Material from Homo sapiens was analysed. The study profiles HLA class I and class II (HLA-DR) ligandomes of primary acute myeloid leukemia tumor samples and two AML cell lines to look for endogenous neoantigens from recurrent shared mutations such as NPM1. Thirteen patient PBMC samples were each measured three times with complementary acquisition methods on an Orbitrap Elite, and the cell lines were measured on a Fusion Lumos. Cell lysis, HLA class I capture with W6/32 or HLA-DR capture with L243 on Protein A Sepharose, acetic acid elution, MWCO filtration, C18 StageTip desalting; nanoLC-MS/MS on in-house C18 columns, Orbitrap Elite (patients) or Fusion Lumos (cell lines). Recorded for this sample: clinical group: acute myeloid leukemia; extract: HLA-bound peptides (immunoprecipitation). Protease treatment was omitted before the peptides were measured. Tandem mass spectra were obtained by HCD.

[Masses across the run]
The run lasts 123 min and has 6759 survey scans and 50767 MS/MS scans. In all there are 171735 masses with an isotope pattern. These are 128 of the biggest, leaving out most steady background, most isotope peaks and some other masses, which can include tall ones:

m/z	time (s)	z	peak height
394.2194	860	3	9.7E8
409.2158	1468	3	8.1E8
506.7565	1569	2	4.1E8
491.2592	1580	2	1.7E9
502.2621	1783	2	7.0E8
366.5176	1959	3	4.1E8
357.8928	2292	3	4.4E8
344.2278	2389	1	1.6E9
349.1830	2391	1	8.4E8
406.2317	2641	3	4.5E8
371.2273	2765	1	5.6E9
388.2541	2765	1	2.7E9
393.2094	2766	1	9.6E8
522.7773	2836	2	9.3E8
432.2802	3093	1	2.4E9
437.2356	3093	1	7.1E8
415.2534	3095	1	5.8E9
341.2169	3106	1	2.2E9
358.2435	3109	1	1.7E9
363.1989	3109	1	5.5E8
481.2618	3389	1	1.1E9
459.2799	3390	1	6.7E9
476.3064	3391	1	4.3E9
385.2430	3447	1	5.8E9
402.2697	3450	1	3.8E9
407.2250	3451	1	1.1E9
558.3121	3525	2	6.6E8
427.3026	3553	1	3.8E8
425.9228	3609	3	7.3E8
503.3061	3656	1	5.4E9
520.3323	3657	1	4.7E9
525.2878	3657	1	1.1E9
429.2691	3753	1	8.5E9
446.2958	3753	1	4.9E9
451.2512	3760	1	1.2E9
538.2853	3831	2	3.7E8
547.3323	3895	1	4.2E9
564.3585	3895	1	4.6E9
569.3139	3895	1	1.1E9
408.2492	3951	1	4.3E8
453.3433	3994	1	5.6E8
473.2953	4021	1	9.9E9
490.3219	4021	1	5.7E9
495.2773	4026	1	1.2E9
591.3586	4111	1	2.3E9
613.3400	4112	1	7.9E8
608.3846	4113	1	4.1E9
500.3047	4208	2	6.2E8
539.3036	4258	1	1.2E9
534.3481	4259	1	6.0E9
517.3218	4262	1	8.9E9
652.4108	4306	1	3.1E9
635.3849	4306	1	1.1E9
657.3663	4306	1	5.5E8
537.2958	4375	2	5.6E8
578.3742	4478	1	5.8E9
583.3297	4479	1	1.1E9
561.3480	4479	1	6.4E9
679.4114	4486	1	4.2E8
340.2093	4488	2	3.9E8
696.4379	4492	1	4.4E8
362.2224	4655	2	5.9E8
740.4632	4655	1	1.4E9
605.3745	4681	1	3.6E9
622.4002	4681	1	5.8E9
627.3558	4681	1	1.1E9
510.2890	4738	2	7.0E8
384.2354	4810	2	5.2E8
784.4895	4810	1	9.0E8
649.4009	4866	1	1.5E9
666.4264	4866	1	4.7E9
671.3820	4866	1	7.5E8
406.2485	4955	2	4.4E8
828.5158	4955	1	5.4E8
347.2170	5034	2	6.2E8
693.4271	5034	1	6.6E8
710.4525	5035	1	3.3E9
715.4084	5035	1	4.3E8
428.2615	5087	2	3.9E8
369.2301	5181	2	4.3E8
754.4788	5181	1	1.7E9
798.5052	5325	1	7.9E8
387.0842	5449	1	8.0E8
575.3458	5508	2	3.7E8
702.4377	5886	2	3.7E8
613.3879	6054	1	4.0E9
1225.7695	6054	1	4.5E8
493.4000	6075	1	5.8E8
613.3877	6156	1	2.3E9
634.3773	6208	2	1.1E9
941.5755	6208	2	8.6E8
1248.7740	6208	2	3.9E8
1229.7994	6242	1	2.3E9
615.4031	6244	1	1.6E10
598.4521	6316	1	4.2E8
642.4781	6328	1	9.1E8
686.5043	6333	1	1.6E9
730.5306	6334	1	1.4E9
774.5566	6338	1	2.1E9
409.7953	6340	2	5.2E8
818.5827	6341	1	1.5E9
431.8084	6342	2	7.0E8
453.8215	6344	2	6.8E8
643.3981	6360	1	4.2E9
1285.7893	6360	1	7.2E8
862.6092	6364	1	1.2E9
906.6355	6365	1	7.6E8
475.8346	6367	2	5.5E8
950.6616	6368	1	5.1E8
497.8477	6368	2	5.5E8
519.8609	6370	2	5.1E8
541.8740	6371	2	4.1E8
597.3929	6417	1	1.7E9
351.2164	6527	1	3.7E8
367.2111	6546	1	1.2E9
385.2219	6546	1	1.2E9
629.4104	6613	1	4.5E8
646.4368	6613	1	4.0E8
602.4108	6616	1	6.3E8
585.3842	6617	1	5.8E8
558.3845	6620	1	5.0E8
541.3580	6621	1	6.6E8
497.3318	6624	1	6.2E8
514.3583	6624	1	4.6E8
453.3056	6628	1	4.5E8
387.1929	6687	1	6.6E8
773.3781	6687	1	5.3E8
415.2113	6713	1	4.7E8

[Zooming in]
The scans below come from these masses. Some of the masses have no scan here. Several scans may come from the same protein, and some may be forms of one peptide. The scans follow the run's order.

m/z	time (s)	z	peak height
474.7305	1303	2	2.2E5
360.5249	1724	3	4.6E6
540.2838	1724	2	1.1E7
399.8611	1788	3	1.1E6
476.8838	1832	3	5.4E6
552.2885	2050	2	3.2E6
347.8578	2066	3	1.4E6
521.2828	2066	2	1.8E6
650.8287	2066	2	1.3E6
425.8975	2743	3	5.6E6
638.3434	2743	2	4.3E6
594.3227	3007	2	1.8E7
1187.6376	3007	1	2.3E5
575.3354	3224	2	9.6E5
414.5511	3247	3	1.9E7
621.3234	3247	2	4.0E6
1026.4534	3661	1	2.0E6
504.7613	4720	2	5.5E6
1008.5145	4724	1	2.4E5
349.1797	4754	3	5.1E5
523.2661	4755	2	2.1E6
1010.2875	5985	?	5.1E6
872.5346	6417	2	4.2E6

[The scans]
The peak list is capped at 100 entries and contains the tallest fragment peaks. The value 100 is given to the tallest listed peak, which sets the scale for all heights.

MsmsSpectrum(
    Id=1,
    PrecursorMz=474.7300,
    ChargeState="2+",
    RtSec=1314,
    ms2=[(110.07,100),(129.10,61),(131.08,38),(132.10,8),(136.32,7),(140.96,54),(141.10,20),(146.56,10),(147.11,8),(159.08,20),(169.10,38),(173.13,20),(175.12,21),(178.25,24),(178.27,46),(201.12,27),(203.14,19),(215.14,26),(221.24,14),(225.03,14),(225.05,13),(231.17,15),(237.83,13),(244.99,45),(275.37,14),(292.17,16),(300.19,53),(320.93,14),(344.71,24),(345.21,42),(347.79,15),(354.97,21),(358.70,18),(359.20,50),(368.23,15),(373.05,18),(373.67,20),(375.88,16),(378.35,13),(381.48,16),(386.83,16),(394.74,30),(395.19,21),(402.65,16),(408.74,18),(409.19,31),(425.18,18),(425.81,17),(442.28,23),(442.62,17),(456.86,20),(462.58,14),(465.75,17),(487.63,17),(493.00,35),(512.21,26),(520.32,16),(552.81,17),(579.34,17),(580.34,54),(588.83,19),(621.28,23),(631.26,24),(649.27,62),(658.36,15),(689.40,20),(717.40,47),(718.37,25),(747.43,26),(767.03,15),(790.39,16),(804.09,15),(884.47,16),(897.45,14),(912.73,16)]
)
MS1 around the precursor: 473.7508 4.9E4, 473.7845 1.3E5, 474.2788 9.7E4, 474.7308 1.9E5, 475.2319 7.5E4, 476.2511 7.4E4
Assignments: 110.07: imm H, 131.08: a2, 132.10: y1, 159.08: b2, 203.14: y2, 300.19: y3, 373.67: b7^2, 409.19: b8^2, 425.18: b4, 512.21: b5, 621.28: a6, 631.26: b6-H2O, 649.27: b6, 790.39: y7
Hits:
  SAEHSHPAL (prob. 99%)
Protein: Beta-1,3-N-acetylglucosaminyltransferase manic fringe (MFNG, O00587)

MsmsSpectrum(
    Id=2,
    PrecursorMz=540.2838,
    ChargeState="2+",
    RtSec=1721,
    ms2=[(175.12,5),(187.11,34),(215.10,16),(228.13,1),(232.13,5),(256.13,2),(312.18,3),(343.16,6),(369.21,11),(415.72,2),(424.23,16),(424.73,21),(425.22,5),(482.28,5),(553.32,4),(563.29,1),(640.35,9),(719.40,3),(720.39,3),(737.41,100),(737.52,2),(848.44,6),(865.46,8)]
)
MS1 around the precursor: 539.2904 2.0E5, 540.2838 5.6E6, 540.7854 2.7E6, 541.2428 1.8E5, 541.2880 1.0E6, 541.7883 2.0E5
Assignments: 175.12: y1, 187.11: a2, 215.10: b2, 228.13: VQ internal, 343.16: b3, 369.21: y6^2, 424.23: y7-H2O^2, 424.73: y7-NH3^2, 553.32: y4, 563.29: PSHQL internal, 640.35: y5, 719.40: y6-H2O, 720.39: y6-NH3, 737.41: y6, 848.44: y7-NH3, 865.46: y7
Hits:
  DVQPSHQLR (prob. 99%)
Protein: PAK4-inhibitor INKA1 (INKA1, Q96EL1)

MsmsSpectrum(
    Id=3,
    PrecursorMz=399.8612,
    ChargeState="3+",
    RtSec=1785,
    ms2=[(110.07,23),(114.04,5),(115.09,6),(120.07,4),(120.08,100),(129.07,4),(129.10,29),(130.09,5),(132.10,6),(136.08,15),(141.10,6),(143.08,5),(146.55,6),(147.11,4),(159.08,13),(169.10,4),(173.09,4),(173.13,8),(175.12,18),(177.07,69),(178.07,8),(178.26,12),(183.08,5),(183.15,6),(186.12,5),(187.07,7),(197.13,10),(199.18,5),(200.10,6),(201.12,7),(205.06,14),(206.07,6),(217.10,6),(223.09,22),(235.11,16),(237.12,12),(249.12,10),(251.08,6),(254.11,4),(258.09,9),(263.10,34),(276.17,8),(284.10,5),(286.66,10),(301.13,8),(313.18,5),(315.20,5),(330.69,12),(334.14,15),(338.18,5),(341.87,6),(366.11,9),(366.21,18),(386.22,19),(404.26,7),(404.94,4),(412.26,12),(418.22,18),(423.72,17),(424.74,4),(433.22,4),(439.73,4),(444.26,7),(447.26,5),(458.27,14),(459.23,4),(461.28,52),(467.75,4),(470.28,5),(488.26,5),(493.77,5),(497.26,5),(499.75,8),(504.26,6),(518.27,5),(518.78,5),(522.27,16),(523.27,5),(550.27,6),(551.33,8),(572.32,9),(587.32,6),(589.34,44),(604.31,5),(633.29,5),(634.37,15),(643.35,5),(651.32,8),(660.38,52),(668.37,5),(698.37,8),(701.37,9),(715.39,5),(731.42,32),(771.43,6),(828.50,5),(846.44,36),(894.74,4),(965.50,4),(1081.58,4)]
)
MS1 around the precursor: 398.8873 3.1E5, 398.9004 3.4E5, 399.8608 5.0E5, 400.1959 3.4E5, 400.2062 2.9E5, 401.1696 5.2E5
Assignments: 115.09: AA-CO internal, 120.08: imm F, 143.08: AA internal, 159.08: DA-CO internal, 175.12: y1, 177.07: a2, 186.12: GK internal, 187.07: DA internal, 200.10: AQ internal, 205.06: b2, 223.09: CF-CO internal, 235.11: FD-CO internal, 251.08: CF internal, 263.10: FD internal, 276.17: y2, 286.66: y5-NH3^2, 330.69: y6^2, 334.14: FDA internal, 366.11: CFD internal, 366.21: y7^2, 404.26: y3, 423.72: y8^2, 444.26: y4-NH3, 461.28: y4, 488.26: y9-H2O^2, 497.26: y9^2, 572.32: y5-NH3, 589.34: y5, 643.35: y6-NH3, 660.38: y6, 731.42: y7, 846.44: y8
Hits:
  TCFDAAQGKTR (prob. 99%)
Protein: Regulator of G-protein signaling 16 (RGS16, O15492)

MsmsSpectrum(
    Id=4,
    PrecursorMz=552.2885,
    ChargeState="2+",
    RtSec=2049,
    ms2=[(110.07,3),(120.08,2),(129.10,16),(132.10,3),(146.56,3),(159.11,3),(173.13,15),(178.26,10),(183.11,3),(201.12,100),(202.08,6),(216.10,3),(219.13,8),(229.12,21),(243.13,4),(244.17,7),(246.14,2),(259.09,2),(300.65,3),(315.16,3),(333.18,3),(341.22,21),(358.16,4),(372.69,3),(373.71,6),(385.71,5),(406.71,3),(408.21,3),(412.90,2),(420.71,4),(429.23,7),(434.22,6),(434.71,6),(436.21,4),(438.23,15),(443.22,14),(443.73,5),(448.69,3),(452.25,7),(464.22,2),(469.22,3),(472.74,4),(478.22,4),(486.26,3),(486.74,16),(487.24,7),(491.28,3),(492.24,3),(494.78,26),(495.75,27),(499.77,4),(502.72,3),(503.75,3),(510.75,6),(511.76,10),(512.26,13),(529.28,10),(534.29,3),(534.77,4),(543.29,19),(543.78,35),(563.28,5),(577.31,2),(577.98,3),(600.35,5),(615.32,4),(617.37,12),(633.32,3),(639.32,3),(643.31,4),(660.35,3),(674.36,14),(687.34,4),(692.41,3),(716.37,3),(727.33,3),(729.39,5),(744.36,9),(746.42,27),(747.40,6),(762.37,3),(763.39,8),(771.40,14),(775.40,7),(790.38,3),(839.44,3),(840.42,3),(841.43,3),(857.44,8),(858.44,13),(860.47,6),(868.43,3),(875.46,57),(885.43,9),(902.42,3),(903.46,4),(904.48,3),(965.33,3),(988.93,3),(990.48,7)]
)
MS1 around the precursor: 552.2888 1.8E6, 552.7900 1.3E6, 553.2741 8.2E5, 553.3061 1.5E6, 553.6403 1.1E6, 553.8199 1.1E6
Assignments: 132.10: y1, 201.12: a2, 202.08: NS internal, 219.13: y2, 229.12: b2, 243.13: LE internal, 259.09: EE internal, 315.16: y3-H2O, 333.18: y3, 358.16: b3, 373.71: y6^2, 429.23: y7-H2O^2, 434.22: b7-H2O^2, 434.71: b7-NH3^2, 438.23: y7^2, 443.22: b7^2, 478.22: b8-NH3^2, 486.26: y8-NH3^2, 486.74: b8^2, 494.78: y8^2, 543.29: precursor-H2O^2, 543.78: precursor-NH3^2, 600.35: y5-NH3, 617.37: y5, 643.31: b5, 729.39: y6-NH3, 746.42: y6, 771.40: b6, 857.44: y7-H2O, 858.44: y7-NH3, 868.43: b7-NH3, 875.46: y7, 885.43: b7
Hits:
  DLEERKNSL (prob. 99%)
Protein: Gem-associated protein 6 (GEMIN6, Q8WXD5)

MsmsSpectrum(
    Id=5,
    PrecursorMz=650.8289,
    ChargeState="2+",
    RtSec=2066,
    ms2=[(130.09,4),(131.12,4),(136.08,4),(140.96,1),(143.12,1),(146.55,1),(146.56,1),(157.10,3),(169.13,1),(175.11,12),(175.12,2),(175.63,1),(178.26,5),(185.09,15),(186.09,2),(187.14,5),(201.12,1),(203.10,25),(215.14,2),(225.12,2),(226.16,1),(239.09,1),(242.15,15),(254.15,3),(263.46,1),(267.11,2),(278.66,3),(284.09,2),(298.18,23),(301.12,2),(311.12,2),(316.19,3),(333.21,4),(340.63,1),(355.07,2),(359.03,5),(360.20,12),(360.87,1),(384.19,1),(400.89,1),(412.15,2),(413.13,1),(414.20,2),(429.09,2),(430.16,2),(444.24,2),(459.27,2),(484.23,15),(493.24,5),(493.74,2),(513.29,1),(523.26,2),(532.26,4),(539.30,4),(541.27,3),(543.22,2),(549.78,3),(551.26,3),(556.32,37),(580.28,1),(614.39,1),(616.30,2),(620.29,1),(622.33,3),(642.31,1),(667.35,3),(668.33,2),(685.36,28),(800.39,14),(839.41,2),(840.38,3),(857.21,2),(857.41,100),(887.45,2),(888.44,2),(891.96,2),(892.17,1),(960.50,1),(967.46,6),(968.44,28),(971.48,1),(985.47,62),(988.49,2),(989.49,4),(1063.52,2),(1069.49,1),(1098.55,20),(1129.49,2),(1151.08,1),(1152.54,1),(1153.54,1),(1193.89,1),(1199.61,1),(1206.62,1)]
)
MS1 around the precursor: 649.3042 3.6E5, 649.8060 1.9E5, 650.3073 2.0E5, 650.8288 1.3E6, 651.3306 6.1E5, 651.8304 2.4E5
Assignments: 157.10: VG internal, 175.11: a2, 175.12: y1, 185.09: b2-H2O, 186.09: QG internal, 187.14: TI-CO internal, 203.10: b2, 215.14: TI internal, 242.15: IQ internal, 254.15: PVG internal, 298.18: b3-H2O, 301.12: QGD internal, 316.19: b3, 360.20: y3, 414.20: IQGD internal, 430.16: QGDE internal, 444.24: b4, 459.27: y4, 493.24: y9^2, 539.30: y5-NH3, 541.27: y10-NH3^2, 549.78: y10^2, 556.32: y5, 642.31: precursor-NH3^2, 667.35: y6-H2O, 668.33: y6-NH3, 685.36: y6, 800.39: y7, 840.38: y8-NH3, 857.41: y8, 967.46: y9-H2O, 968.44: y9-NH3, 985.47: y9, 1098.55: y10, 1199.61: y11
Hits:
  TTIQGDEPVGQR (prob. 99%)
Protein: Receptor expression-enhancing protein 3 (REEP3, Q6NUK4)

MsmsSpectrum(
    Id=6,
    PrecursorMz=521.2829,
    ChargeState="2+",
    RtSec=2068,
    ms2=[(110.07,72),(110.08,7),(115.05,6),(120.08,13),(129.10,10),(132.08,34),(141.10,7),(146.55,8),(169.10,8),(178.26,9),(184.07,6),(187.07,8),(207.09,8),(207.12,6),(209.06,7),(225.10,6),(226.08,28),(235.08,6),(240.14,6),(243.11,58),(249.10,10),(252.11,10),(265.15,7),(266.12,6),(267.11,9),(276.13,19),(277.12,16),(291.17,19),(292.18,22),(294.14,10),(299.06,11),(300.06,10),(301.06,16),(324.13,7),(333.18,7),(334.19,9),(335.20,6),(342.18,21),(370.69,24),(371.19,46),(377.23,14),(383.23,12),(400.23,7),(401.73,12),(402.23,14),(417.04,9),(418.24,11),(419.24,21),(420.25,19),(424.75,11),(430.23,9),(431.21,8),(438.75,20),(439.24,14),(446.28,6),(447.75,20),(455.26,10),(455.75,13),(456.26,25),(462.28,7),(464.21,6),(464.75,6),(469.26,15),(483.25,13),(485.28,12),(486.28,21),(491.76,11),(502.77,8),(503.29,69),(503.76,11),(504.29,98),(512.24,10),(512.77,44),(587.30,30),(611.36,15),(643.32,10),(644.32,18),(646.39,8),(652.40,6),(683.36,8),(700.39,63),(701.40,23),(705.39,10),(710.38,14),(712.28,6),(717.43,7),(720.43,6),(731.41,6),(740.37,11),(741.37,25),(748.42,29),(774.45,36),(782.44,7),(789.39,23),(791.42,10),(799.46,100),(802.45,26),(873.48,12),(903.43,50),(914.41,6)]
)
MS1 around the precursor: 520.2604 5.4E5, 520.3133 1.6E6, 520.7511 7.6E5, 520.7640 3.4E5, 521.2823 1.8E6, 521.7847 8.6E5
Assignments: 110.07: imm H, 120.08: imm F, 225.10: b2-H2O, 226.08: b2-NH3, 243.11: b2, 276.13: y2-H2O, 277.12: y2-NH3, 294.14: y2, 342.18: b3, 400.23: y6^2, 430.23: b7-NH3^2, 431.21: y3, 438.75: b7^2, 455.26: b4, 455.75: y7-NH3^2, 512.77: precursor-NH3^2, 587.30: y4, 611.36: b5, 683.36: y5-NH3, 700.39: y5, 748.42: b6, 782.44: y6-NH3, 799.46: y6
Hits:
  NQVIRHQF (prob. 99%)
Protein: Aurora kinase A- and ninein-interacting protein (AUNIP, Q9H7T9)

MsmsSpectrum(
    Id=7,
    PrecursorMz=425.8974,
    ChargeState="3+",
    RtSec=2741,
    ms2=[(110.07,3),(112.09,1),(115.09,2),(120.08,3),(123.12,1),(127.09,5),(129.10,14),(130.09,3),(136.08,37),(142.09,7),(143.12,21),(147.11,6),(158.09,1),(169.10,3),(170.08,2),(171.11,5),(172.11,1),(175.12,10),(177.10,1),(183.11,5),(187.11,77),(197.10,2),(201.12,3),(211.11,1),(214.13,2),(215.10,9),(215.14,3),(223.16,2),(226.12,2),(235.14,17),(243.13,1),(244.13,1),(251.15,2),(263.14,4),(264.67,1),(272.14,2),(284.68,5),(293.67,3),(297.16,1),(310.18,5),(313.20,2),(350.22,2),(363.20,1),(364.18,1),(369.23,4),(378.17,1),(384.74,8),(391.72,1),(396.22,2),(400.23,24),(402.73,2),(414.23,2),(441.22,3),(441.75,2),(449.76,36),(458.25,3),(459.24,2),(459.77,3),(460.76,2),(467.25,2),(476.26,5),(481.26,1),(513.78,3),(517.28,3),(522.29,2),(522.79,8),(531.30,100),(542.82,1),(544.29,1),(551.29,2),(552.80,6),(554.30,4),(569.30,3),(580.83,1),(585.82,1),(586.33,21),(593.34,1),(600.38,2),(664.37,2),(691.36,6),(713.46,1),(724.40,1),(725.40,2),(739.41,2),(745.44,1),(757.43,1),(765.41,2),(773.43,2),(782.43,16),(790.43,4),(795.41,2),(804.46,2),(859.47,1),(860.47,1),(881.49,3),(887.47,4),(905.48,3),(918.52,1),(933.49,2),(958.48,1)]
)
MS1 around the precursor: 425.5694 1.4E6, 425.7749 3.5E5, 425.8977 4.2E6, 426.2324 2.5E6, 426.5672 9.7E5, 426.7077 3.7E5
Assignments: 112.09: imm R-NH3, 136.08: imm Y, 158.09: y1-NH3, 175.12: y1, 183.11: SL-H2O internal, 187.11: a2, 201.12: SL internal, 214.13: GR internal, 215.10: b2, 235.14: VY-CO internal, 263.14: VY internal, 272.14: y2-NH3, 293.67: y5^2, 313.20: VGR internal, 363.20: y6-NH3^2, 378.17: b3, 391.72: y7-NH3^2, 400.23: y7^2, 449.76: y8^2, 476.26: YVGR internal, 522.29: y9-H2O^2, 522.79: y9-NH3^2, 531.30: y9^2, 551.29: b10^2, 569.30: y5-NH3, 580.83: y10^2, 586.33: y5, 725.40: y6-NH3, 782.43: y7-NH3, 881.49: y8-NH3
Hits:
  DVYVGRPSLNR (prob. 99%)
Protein: Beta-1,3-N-acetylglucosaminyltransferase manic fringe (MFNG, O00587)

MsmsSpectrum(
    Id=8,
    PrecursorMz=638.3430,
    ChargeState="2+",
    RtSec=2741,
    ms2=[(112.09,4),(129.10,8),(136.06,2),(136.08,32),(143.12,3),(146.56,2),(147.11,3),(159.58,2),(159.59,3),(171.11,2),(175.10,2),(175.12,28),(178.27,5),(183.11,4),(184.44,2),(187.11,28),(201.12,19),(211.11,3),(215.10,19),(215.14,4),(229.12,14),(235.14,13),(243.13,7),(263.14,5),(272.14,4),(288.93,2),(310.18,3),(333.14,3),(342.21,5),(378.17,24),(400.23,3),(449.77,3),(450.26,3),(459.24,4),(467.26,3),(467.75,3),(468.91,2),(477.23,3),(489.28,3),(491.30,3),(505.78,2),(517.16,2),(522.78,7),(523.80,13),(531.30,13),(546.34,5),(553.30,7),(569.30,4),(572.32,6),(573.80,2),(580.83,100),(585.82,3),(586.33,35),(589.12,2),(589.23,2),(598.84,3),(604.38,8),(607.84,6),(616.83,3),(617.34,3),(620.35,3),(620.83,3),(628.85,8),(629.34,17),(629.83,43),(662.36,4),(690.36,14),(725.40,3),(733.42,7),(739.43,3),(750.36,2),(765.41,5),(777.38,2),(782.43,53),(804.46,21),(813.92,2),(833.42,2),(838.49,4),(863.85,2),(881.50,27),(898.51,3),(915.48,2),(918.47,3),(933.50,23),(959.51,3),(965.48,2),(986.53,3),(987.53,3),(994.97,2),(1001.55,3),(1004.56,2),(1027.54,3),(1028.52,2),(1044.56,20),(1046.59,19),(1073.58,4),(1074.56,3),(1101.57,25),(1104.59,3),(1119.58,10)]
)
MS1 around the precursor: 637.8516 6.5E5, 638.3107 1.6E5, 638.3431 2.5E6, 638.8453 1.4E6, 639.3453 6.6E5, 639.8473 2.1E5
Same neutral mass as scan 7, in a different charge state and at about the same time. Recurring here: scan 7's b2, b3, y1, y5, y7^2, y8^2, y9^2 and y10^2.
Assignments: 112.09: imm R-NH3, 136.08: imm Y, 175.12: y1, 183.11: SL-H2O internal, 187.11: a2, 201.12: SL internal, 215.10: b2, 235.14: VY-CO internal, 263.14: VY internal, 272.14: y2-NH3, 378.17: b3, 400.23: y7^2, 449.77: y8^2, 477.23: b4, 489.28: y4, 522.78: y9-NH3^2, 531.30: y9^2, 569.30: y5-NH3, 572.32: y10-NH3^2, 580.83: y10^2, 586.33: y5, 629.34: precursor-H2O^2, 629.83: precursor-NH3^2, 662.36: a6, 690.36: b6, 782.43: y7-NH3, 881.50: y8-NH3, 987.53: b9, 1044.56: y9-NH3, 1073.58: a10, 1101.57: b10
Hits:
  DVYVGRPSLNR (prob. 99%)
Protein: Beta-1,3-N-acetylglucosaminyltransferase manic fringe (MFNG, O00587)

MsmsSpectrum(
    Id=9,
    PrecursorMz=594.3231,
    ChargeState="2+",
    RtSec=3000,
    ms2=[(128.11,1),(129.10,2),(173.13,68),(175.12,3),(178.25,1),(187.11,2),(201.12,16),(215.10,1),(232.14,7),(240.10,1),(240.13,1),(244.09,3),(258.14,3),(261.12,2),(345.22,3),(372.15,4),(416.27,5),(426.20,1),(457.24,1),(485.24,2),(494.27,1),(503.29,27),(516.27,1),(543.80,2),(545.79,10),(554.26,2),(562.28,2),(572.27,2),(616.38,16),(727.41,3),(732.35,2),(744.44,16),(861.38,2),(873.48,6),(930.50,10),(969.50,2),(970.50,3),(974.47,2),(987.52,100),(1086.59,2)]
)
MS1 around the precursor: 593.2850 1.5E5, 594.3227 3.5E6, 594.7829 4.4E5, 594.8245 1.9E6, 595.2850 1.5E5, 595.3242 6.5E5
Assignments: 173.13: a2, 175.12: y1, 201.12: b2, 232.14: y2, 240.13: b3-H2O, 244.09: GGE internal, 258.14: b3, 345.22: y3, 372.15: GGEQ internal, 416.27: y4, 426.20: b5-H2O, 457.24: y9-NH3^2, 494.27: y10^2, 503.29: y5, 543.80: y11^2, 554.26: b6-H2O, 572.27: b6, 616.38: y6, 727.41: y7-NH3, 744.44: y7, 873.48: y8, 930.50: y9, 970.50: y10-NH3, 987.52: y10, 1086.59: y11
Hits:
  TVGGEQISAIGR (prob. 99%)
Protein: D-aminoacyl-tRNA deacylase 1 (DTD1, Q8TEA8)

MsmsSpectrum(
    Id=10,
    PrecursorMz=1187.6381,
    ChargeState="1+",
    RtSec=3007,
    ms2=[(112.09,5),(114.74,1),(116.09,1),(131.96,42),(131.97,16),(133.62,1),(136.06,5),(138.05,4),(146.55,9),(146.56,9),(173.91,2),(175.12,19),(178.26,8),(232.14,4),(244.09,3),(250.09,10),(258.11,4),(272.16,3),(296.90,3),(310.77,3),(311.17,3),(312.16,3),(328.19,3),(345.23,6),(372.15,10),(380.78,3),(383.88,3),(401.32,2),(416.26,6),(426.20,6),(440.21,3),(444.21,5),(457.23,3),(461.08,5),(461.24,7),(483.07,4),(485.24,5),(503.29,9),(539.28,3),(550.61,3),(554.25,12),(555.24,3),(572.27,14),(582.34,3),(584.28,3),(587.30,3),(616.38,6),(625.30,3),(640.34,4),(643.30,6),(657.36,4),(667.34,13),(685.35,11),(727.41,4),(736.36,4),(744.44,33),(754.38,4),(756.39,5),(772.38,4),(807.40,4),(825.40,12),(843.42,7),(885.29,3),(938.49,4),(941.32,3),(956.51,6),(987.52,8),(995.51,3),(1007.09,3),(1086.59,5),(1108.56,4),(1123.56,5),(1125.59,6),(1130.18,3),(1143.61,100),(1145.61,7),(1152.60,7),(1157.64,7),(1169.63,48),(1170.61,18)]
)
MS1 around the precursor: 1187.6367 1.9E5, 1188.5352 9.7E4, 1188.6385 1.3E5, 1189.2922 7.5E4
Same neutral mass as scan 9, at another charge and at about the same time. Shared peaks include that scan's y2, y3, y4, y5, y6, y7, y10 and y11.
Assignments: 112.09: imm R-NH3, 175.12: y1, 232.14: y2, 244.09: GGE internal, 272.16: ISA internal, 345.23: y3, 372.15: GGEQ internal, 416.26: y4, 444.21: b5, 503.29: y5, 554.25: b6-H2O, 555.24: b6-NH3, 572.27: b6, 616.38: y6, 667.34: b7-H2O, 685.35: b7, 727.41: y7-NH3, 744.44: y7, 754.38: b8-H2O, 772.38: b8, 825.40: b9-H2O, 843.42: b9, 938.49: b10-H2O, 956.51: b10, 987.52: y10, 995.51: b11-H2O, 1086.59: y11, 1169.63: precursor-H2O, 1170.61: precursor-NH3
Hits:
  TVGGEQISAIGR (prob. 99%)
Protein: D-aminoacyl-tRNA deacylase 1 (DTD1, Q8TEA8)

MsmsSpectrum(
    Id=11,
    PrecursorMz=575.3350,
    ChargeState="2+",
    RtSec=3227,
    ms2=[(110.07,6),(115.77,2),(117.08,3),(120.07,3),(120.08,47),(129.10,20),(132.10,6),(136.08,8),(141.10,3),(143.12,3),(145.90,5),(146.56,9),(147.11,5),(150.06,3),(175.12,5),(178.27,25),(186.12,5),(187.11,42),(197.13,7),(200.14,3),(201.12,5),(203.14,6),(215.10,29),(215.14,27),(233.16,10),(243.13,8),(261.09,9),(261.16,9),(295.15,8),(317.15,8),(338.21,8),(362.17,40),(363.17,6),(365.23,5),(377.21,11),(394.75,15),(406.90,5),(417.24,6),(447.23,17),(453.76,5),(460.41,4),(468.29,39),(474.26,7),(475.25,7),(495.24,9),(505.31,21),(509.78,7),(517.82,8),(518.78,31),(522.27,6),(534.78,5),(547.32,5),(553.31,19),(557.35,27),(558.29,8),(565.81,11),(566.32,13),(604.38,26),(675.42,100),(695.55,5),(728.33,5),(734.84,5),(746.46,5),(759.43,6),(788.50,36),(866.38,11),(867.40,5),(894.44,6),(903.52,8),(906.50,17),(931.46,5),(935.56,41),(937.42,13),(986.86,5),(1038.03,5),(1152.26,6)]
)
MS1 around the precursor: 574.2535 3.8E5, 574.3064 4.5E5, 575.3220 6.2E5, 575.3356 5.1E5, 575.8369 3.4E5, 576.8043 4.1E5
Assignments: 120.08: imm F, 175.12: y1, 187.11: a2, 215.10: b2, 233.16: FI-CO internal, 261.16: FI internal, 338.21: y6^2, 362.17: b3, 377.21: y3, 394.75: y7^2, 468.29: y8^2, 475.25: b4, 505.31: y4, 517.82: y9^2, 604.38: y5, 675.42: y6, 788.50: y7, 935.56: y8
Hits:
  DVFIAVKTTR (prob. 99%)
Protein: Beta-1,3-N-acetylglucosaminyltransferase manic fringe (MFNG, O00587) (or a close relative)

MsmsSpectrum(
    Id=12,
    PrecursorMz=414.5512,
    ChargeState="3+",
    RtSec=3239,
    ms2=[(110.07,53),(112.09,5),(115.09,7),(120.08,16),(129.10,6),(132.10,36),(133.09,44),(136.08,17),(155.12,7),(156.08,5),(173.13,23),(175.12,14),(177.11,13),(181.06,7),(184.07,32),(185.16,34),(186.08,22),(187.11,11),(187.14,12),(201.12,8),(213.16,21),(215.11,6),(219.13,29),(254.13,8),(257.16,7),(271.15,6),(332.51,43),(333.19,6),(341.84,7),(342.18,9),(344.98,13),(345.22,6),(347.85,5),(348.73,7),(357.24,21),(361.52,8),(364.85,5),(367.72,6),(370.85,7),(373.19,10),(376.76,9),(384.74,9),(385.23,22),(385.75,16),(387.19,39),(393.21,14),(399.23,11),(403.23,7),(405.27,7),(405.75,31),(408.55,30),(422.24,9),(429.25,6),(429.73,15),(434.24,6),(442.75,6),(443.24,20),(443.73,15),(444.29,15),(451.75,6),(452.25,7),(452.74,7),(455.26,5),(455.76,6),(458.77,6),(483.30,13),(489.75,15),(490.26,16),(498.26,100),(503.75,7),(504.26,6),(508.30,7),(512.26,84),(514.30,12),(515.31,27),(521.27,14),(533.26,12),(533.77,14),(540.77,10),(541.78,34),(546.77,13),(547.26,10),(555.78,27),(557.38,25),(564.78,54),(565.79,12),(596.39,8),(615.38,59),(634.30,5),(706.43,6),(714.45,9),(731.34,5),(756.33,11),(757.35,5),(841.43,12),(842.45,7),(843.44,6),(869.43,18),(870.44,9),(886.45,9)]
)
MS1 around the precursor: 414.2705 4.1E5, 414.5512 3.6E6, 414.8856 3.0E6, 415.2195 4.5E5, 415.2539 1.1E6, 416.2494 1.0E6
Assignments: 110.07: imm H, 112.09: imm R-NH3, 132.10: y1, 136.08: imm Y, 201.12: y2-H2O, 219.13: y2, 387.19: b6^2, 408.55: precursor-H2O^3, 443.73: b7^2, 503.75: b8-NH3^2, 508.30: y8^2, 512.26: b8^2, 546.77: b9-H2O^2, 547.26: b9-NH3^2, 555.78: b9^2, 756.33: b6-NH3, 869.43: b7-NH3, 886.45: b7
Hits:
  [-17.0265]-QDAYRRIHSL (prob. 98%)
Protein: Lys-63-specific deubiquitinase BRCC36 (BRCC3, P46736)

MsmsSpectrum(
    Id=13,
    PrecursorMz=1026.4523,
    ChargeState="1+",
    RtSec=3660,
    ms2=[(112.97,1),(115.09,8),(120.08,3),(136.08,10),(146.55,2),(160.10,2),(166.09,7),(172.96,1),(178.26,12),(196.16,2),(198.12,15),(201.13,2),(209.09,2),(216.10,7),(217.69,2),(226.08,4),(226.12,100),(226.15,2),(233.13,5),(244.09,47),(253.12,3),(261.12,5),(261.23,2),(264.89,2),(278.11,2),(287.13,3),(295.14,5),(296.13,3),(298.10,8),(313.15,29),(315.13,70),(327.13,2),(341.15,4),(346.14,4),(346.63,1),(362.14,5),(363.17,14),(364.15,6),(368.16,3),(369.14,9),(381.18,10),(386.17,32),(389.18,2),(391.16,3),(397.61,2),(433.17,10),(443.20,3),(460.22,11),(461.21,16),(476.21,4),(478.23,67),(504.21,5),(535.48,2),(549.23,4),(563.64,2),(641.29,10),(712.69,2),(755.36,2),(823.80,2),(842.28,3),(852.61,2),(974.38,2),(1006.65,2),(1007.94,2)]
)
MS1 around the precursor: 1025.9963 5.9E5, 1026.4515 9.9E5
Assignments: 120.08: imm F, 136.08: imm Y, 166.09: y1, 198.12: PQ-CO internal, 216.10: a2, 226.12: PQ internal, 233.13: YP-CO internal, 244.09: b2, 253.12: y2, 261.12: YP internal, 287.13: a3, 295.14: PQS-H2O internal, 313.15: PQS internal, 315.13: b3, 363.17: y3-H2O, 368.16: b4-H2O, 369.14: b4-NH3, 381.18: y3, 386.17: b4, 389.18: YPQ internal, 460.22: y4-H2O, 461.21: y4-NH3, 476.21: YPQS internal, 478.23: y4, 549.23: b5, 641.29: y5
Hits:
  NEAAYPQSF (prob. 99%)
Protein: Gem-associated protein 8 (GEMIN8, Q9NWZ8)

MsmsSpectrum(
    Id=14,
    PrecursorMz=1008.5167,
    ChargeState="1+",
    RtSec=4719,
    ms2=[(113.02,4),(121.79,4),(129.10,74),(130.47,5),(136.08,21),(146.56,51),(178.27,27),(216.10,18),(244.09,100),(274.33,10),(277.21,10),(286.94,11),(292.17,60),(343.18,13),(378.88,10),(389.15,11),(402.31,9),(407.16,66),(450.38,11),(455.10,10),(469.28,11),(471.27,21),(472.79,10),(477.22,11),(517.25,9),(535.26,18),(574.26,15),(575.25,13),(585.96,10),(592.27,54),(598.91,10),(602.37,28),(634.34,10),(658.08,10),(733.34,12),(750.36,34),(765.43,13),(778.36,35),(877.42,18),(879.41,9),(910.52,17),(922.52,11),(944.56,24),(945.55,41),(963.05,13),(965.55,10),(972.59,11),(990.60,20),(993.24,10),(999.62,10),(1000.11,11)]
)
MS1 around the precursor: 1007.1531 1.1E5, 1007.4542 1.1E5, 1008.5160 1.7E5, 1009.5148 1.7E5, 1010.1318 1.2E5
Assignments: 136.08: imm Y, 216.10: a2, 244.09: b2, 343.18: GWV internal, 407.16: b3, 471.27: KGWV internal, 574.26: b5-H2O, 575.25: b5-NH3, 592.27: b5, 602.37: y5, 750.36: a6, 765.43: y6, 778.36: b6, 877.42: b7
Hits:
  NEYKGWVL (prob. 99%)
Protein: Gem-associated protein 6 (GEMIN6, Q8WXD5)

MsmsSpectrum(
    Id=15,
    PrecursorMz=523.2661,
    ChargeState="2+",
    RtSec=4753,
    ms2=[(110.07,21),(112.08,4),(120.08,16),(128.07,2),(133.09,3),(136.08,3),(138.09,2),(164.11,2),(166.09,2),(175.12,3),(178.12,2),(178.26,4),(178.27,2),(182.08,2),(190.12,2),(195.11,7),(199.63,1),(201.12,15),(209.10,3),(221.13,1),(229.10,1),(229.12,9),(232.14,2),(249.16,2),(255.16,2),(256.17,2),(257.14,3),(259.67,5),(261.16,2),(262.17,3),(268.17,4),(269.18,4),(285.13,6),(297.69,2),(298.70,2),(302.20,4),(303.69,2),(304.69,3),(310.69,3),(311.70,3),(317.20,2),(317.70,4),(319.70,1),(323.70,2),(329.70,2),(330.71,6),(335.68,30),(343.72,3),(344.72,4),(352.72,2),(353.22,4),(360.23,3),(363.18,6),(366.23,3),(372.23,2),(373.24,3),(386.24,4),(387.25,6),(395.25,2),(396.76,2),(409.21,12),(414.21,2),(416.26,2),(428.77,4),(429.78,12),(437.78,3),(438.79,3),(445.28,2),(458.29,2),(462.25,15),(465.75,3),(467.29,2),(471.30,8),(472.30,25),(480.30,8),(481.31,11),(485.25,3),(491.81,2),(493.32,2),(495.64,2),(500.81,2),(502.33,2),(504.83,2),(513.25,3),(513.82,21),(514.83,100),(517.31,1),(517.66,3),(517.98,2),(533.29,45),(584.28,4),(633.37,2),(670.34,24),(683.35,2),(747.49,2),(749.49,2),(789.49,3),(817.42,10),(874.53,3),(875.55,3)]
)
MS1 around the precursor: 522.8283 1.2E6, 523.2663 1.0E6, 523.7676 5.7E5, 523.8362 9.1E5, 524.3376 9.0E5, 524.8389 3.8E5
Assignments: 110.07: imm H, 120.08: imm F, 175.12: y1, 201.12: a2, 229.12: b2, 232.14: y2, 335.68: y6^2, 363.18: y3, 409.21: y7^2, 462.25: y4, 465.75: y8^2, 485.25: a4, 513.25: b4, 533.29: y5, 584.28: b5, 670.34: y6, 683.35: b6, 817.42: y7
Hits:
  DLFHAVMGR (prob. 99%)
Protein: Vacuolar protein sorting-associated protein 52 homolog (VPS52, Q8N1B4)

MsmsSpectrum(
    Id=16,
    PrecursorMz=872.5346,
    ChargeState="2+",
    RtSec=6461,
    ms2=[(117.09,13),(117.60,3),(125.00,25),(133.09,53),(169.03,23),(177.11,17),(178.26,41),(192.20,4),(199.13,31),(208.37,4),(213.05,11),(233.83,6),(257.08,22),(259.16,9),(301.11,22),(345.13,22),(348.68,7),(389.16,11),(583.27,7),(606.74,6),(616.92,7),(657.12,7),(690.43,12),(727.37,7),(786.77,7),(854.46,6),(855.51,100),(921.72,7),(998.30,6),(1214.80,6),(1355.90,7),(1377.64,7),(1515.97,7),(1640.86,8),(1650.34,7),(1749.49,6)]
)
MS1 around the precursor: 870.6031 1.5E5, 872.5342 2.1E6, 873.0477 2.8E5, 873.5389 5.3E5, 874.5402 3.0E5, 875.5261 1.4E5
Assignments: no ion series assigned
Hits: none found

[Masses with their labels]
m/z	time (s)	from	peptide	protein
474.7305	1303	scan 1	SAEHSHPAL	MFNG
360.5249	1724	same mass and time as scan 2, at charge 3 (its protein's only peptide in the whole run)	DVQPSHQLR	INKA1 (rests on one peptide)
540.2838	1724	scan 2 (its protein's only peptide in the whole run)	DVQPSHQLR	INKA1 (rests on one peptide)
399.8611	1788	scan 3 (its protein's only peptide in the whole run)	TCFDAAQGKTR	RGS16 (rests on one peptide)
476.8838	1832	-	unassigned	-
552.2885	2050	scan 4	DLEERKNSL	GEMIN6
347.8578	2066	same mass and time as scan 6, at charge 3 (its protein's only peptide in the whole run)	NQVIRHQF	AUNIP (rests on one peptide)
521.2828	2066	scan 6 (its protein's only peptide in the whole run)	NQVIRHQF	AUNIP (rests on one peptide)
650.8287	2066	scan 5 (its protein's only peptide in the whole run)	TTIQGDEPVGQR	REEP3 (rests on one peptide)
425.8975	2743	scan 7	DVYVGRPSLNR	MFNG
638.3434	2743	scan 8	DVYVGRPSLNR	MFNG
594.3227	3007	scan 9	TVGGEQISAIGR	DTD1
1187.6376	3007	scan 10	TVGGEQISAIGR	DTD1
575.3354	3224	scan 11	DVFIAVKTTR	MFNG (or a close relative)
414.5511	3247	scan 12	[-17.0265]-QDAYRRIHSL	BRCC3
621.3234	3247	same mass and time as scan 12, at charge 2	[-17.0265]-QDAYRRIHSL	BRCC3
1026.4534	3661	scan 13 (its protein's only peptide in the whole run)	NEAAYPQSF	GEMIN8 (rests on one peptide)
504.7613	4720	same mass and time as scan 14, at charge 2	NEYKGWVL	GEMIN6
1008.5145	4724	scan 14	NEYKGWVL	GEMIN6
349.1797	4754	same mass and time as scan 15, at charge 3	DLFHAVMGR	VPS52
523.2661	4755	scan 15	DLFHAVMGR	VPS52
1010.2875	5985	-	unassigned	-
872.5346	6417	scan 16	unassigned	-

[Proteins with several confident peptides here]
- Scans 1, 7, 8 and 11: 3 peptides of Beta-1,3-N-acetylglucosaminyltransferase manic fringe (MFNG, O00587). These scans cover residues 55-64, 111-119 and 164-174 of its 321 residues. 1 of the peptides could also come from a close relative.
- Scans 4 and 14: 2 peptides of Gem-associated protein 6 (GEMIN6, Q8WXD5). These scans cover residues 28-35 and 98-106 of its 167 residues.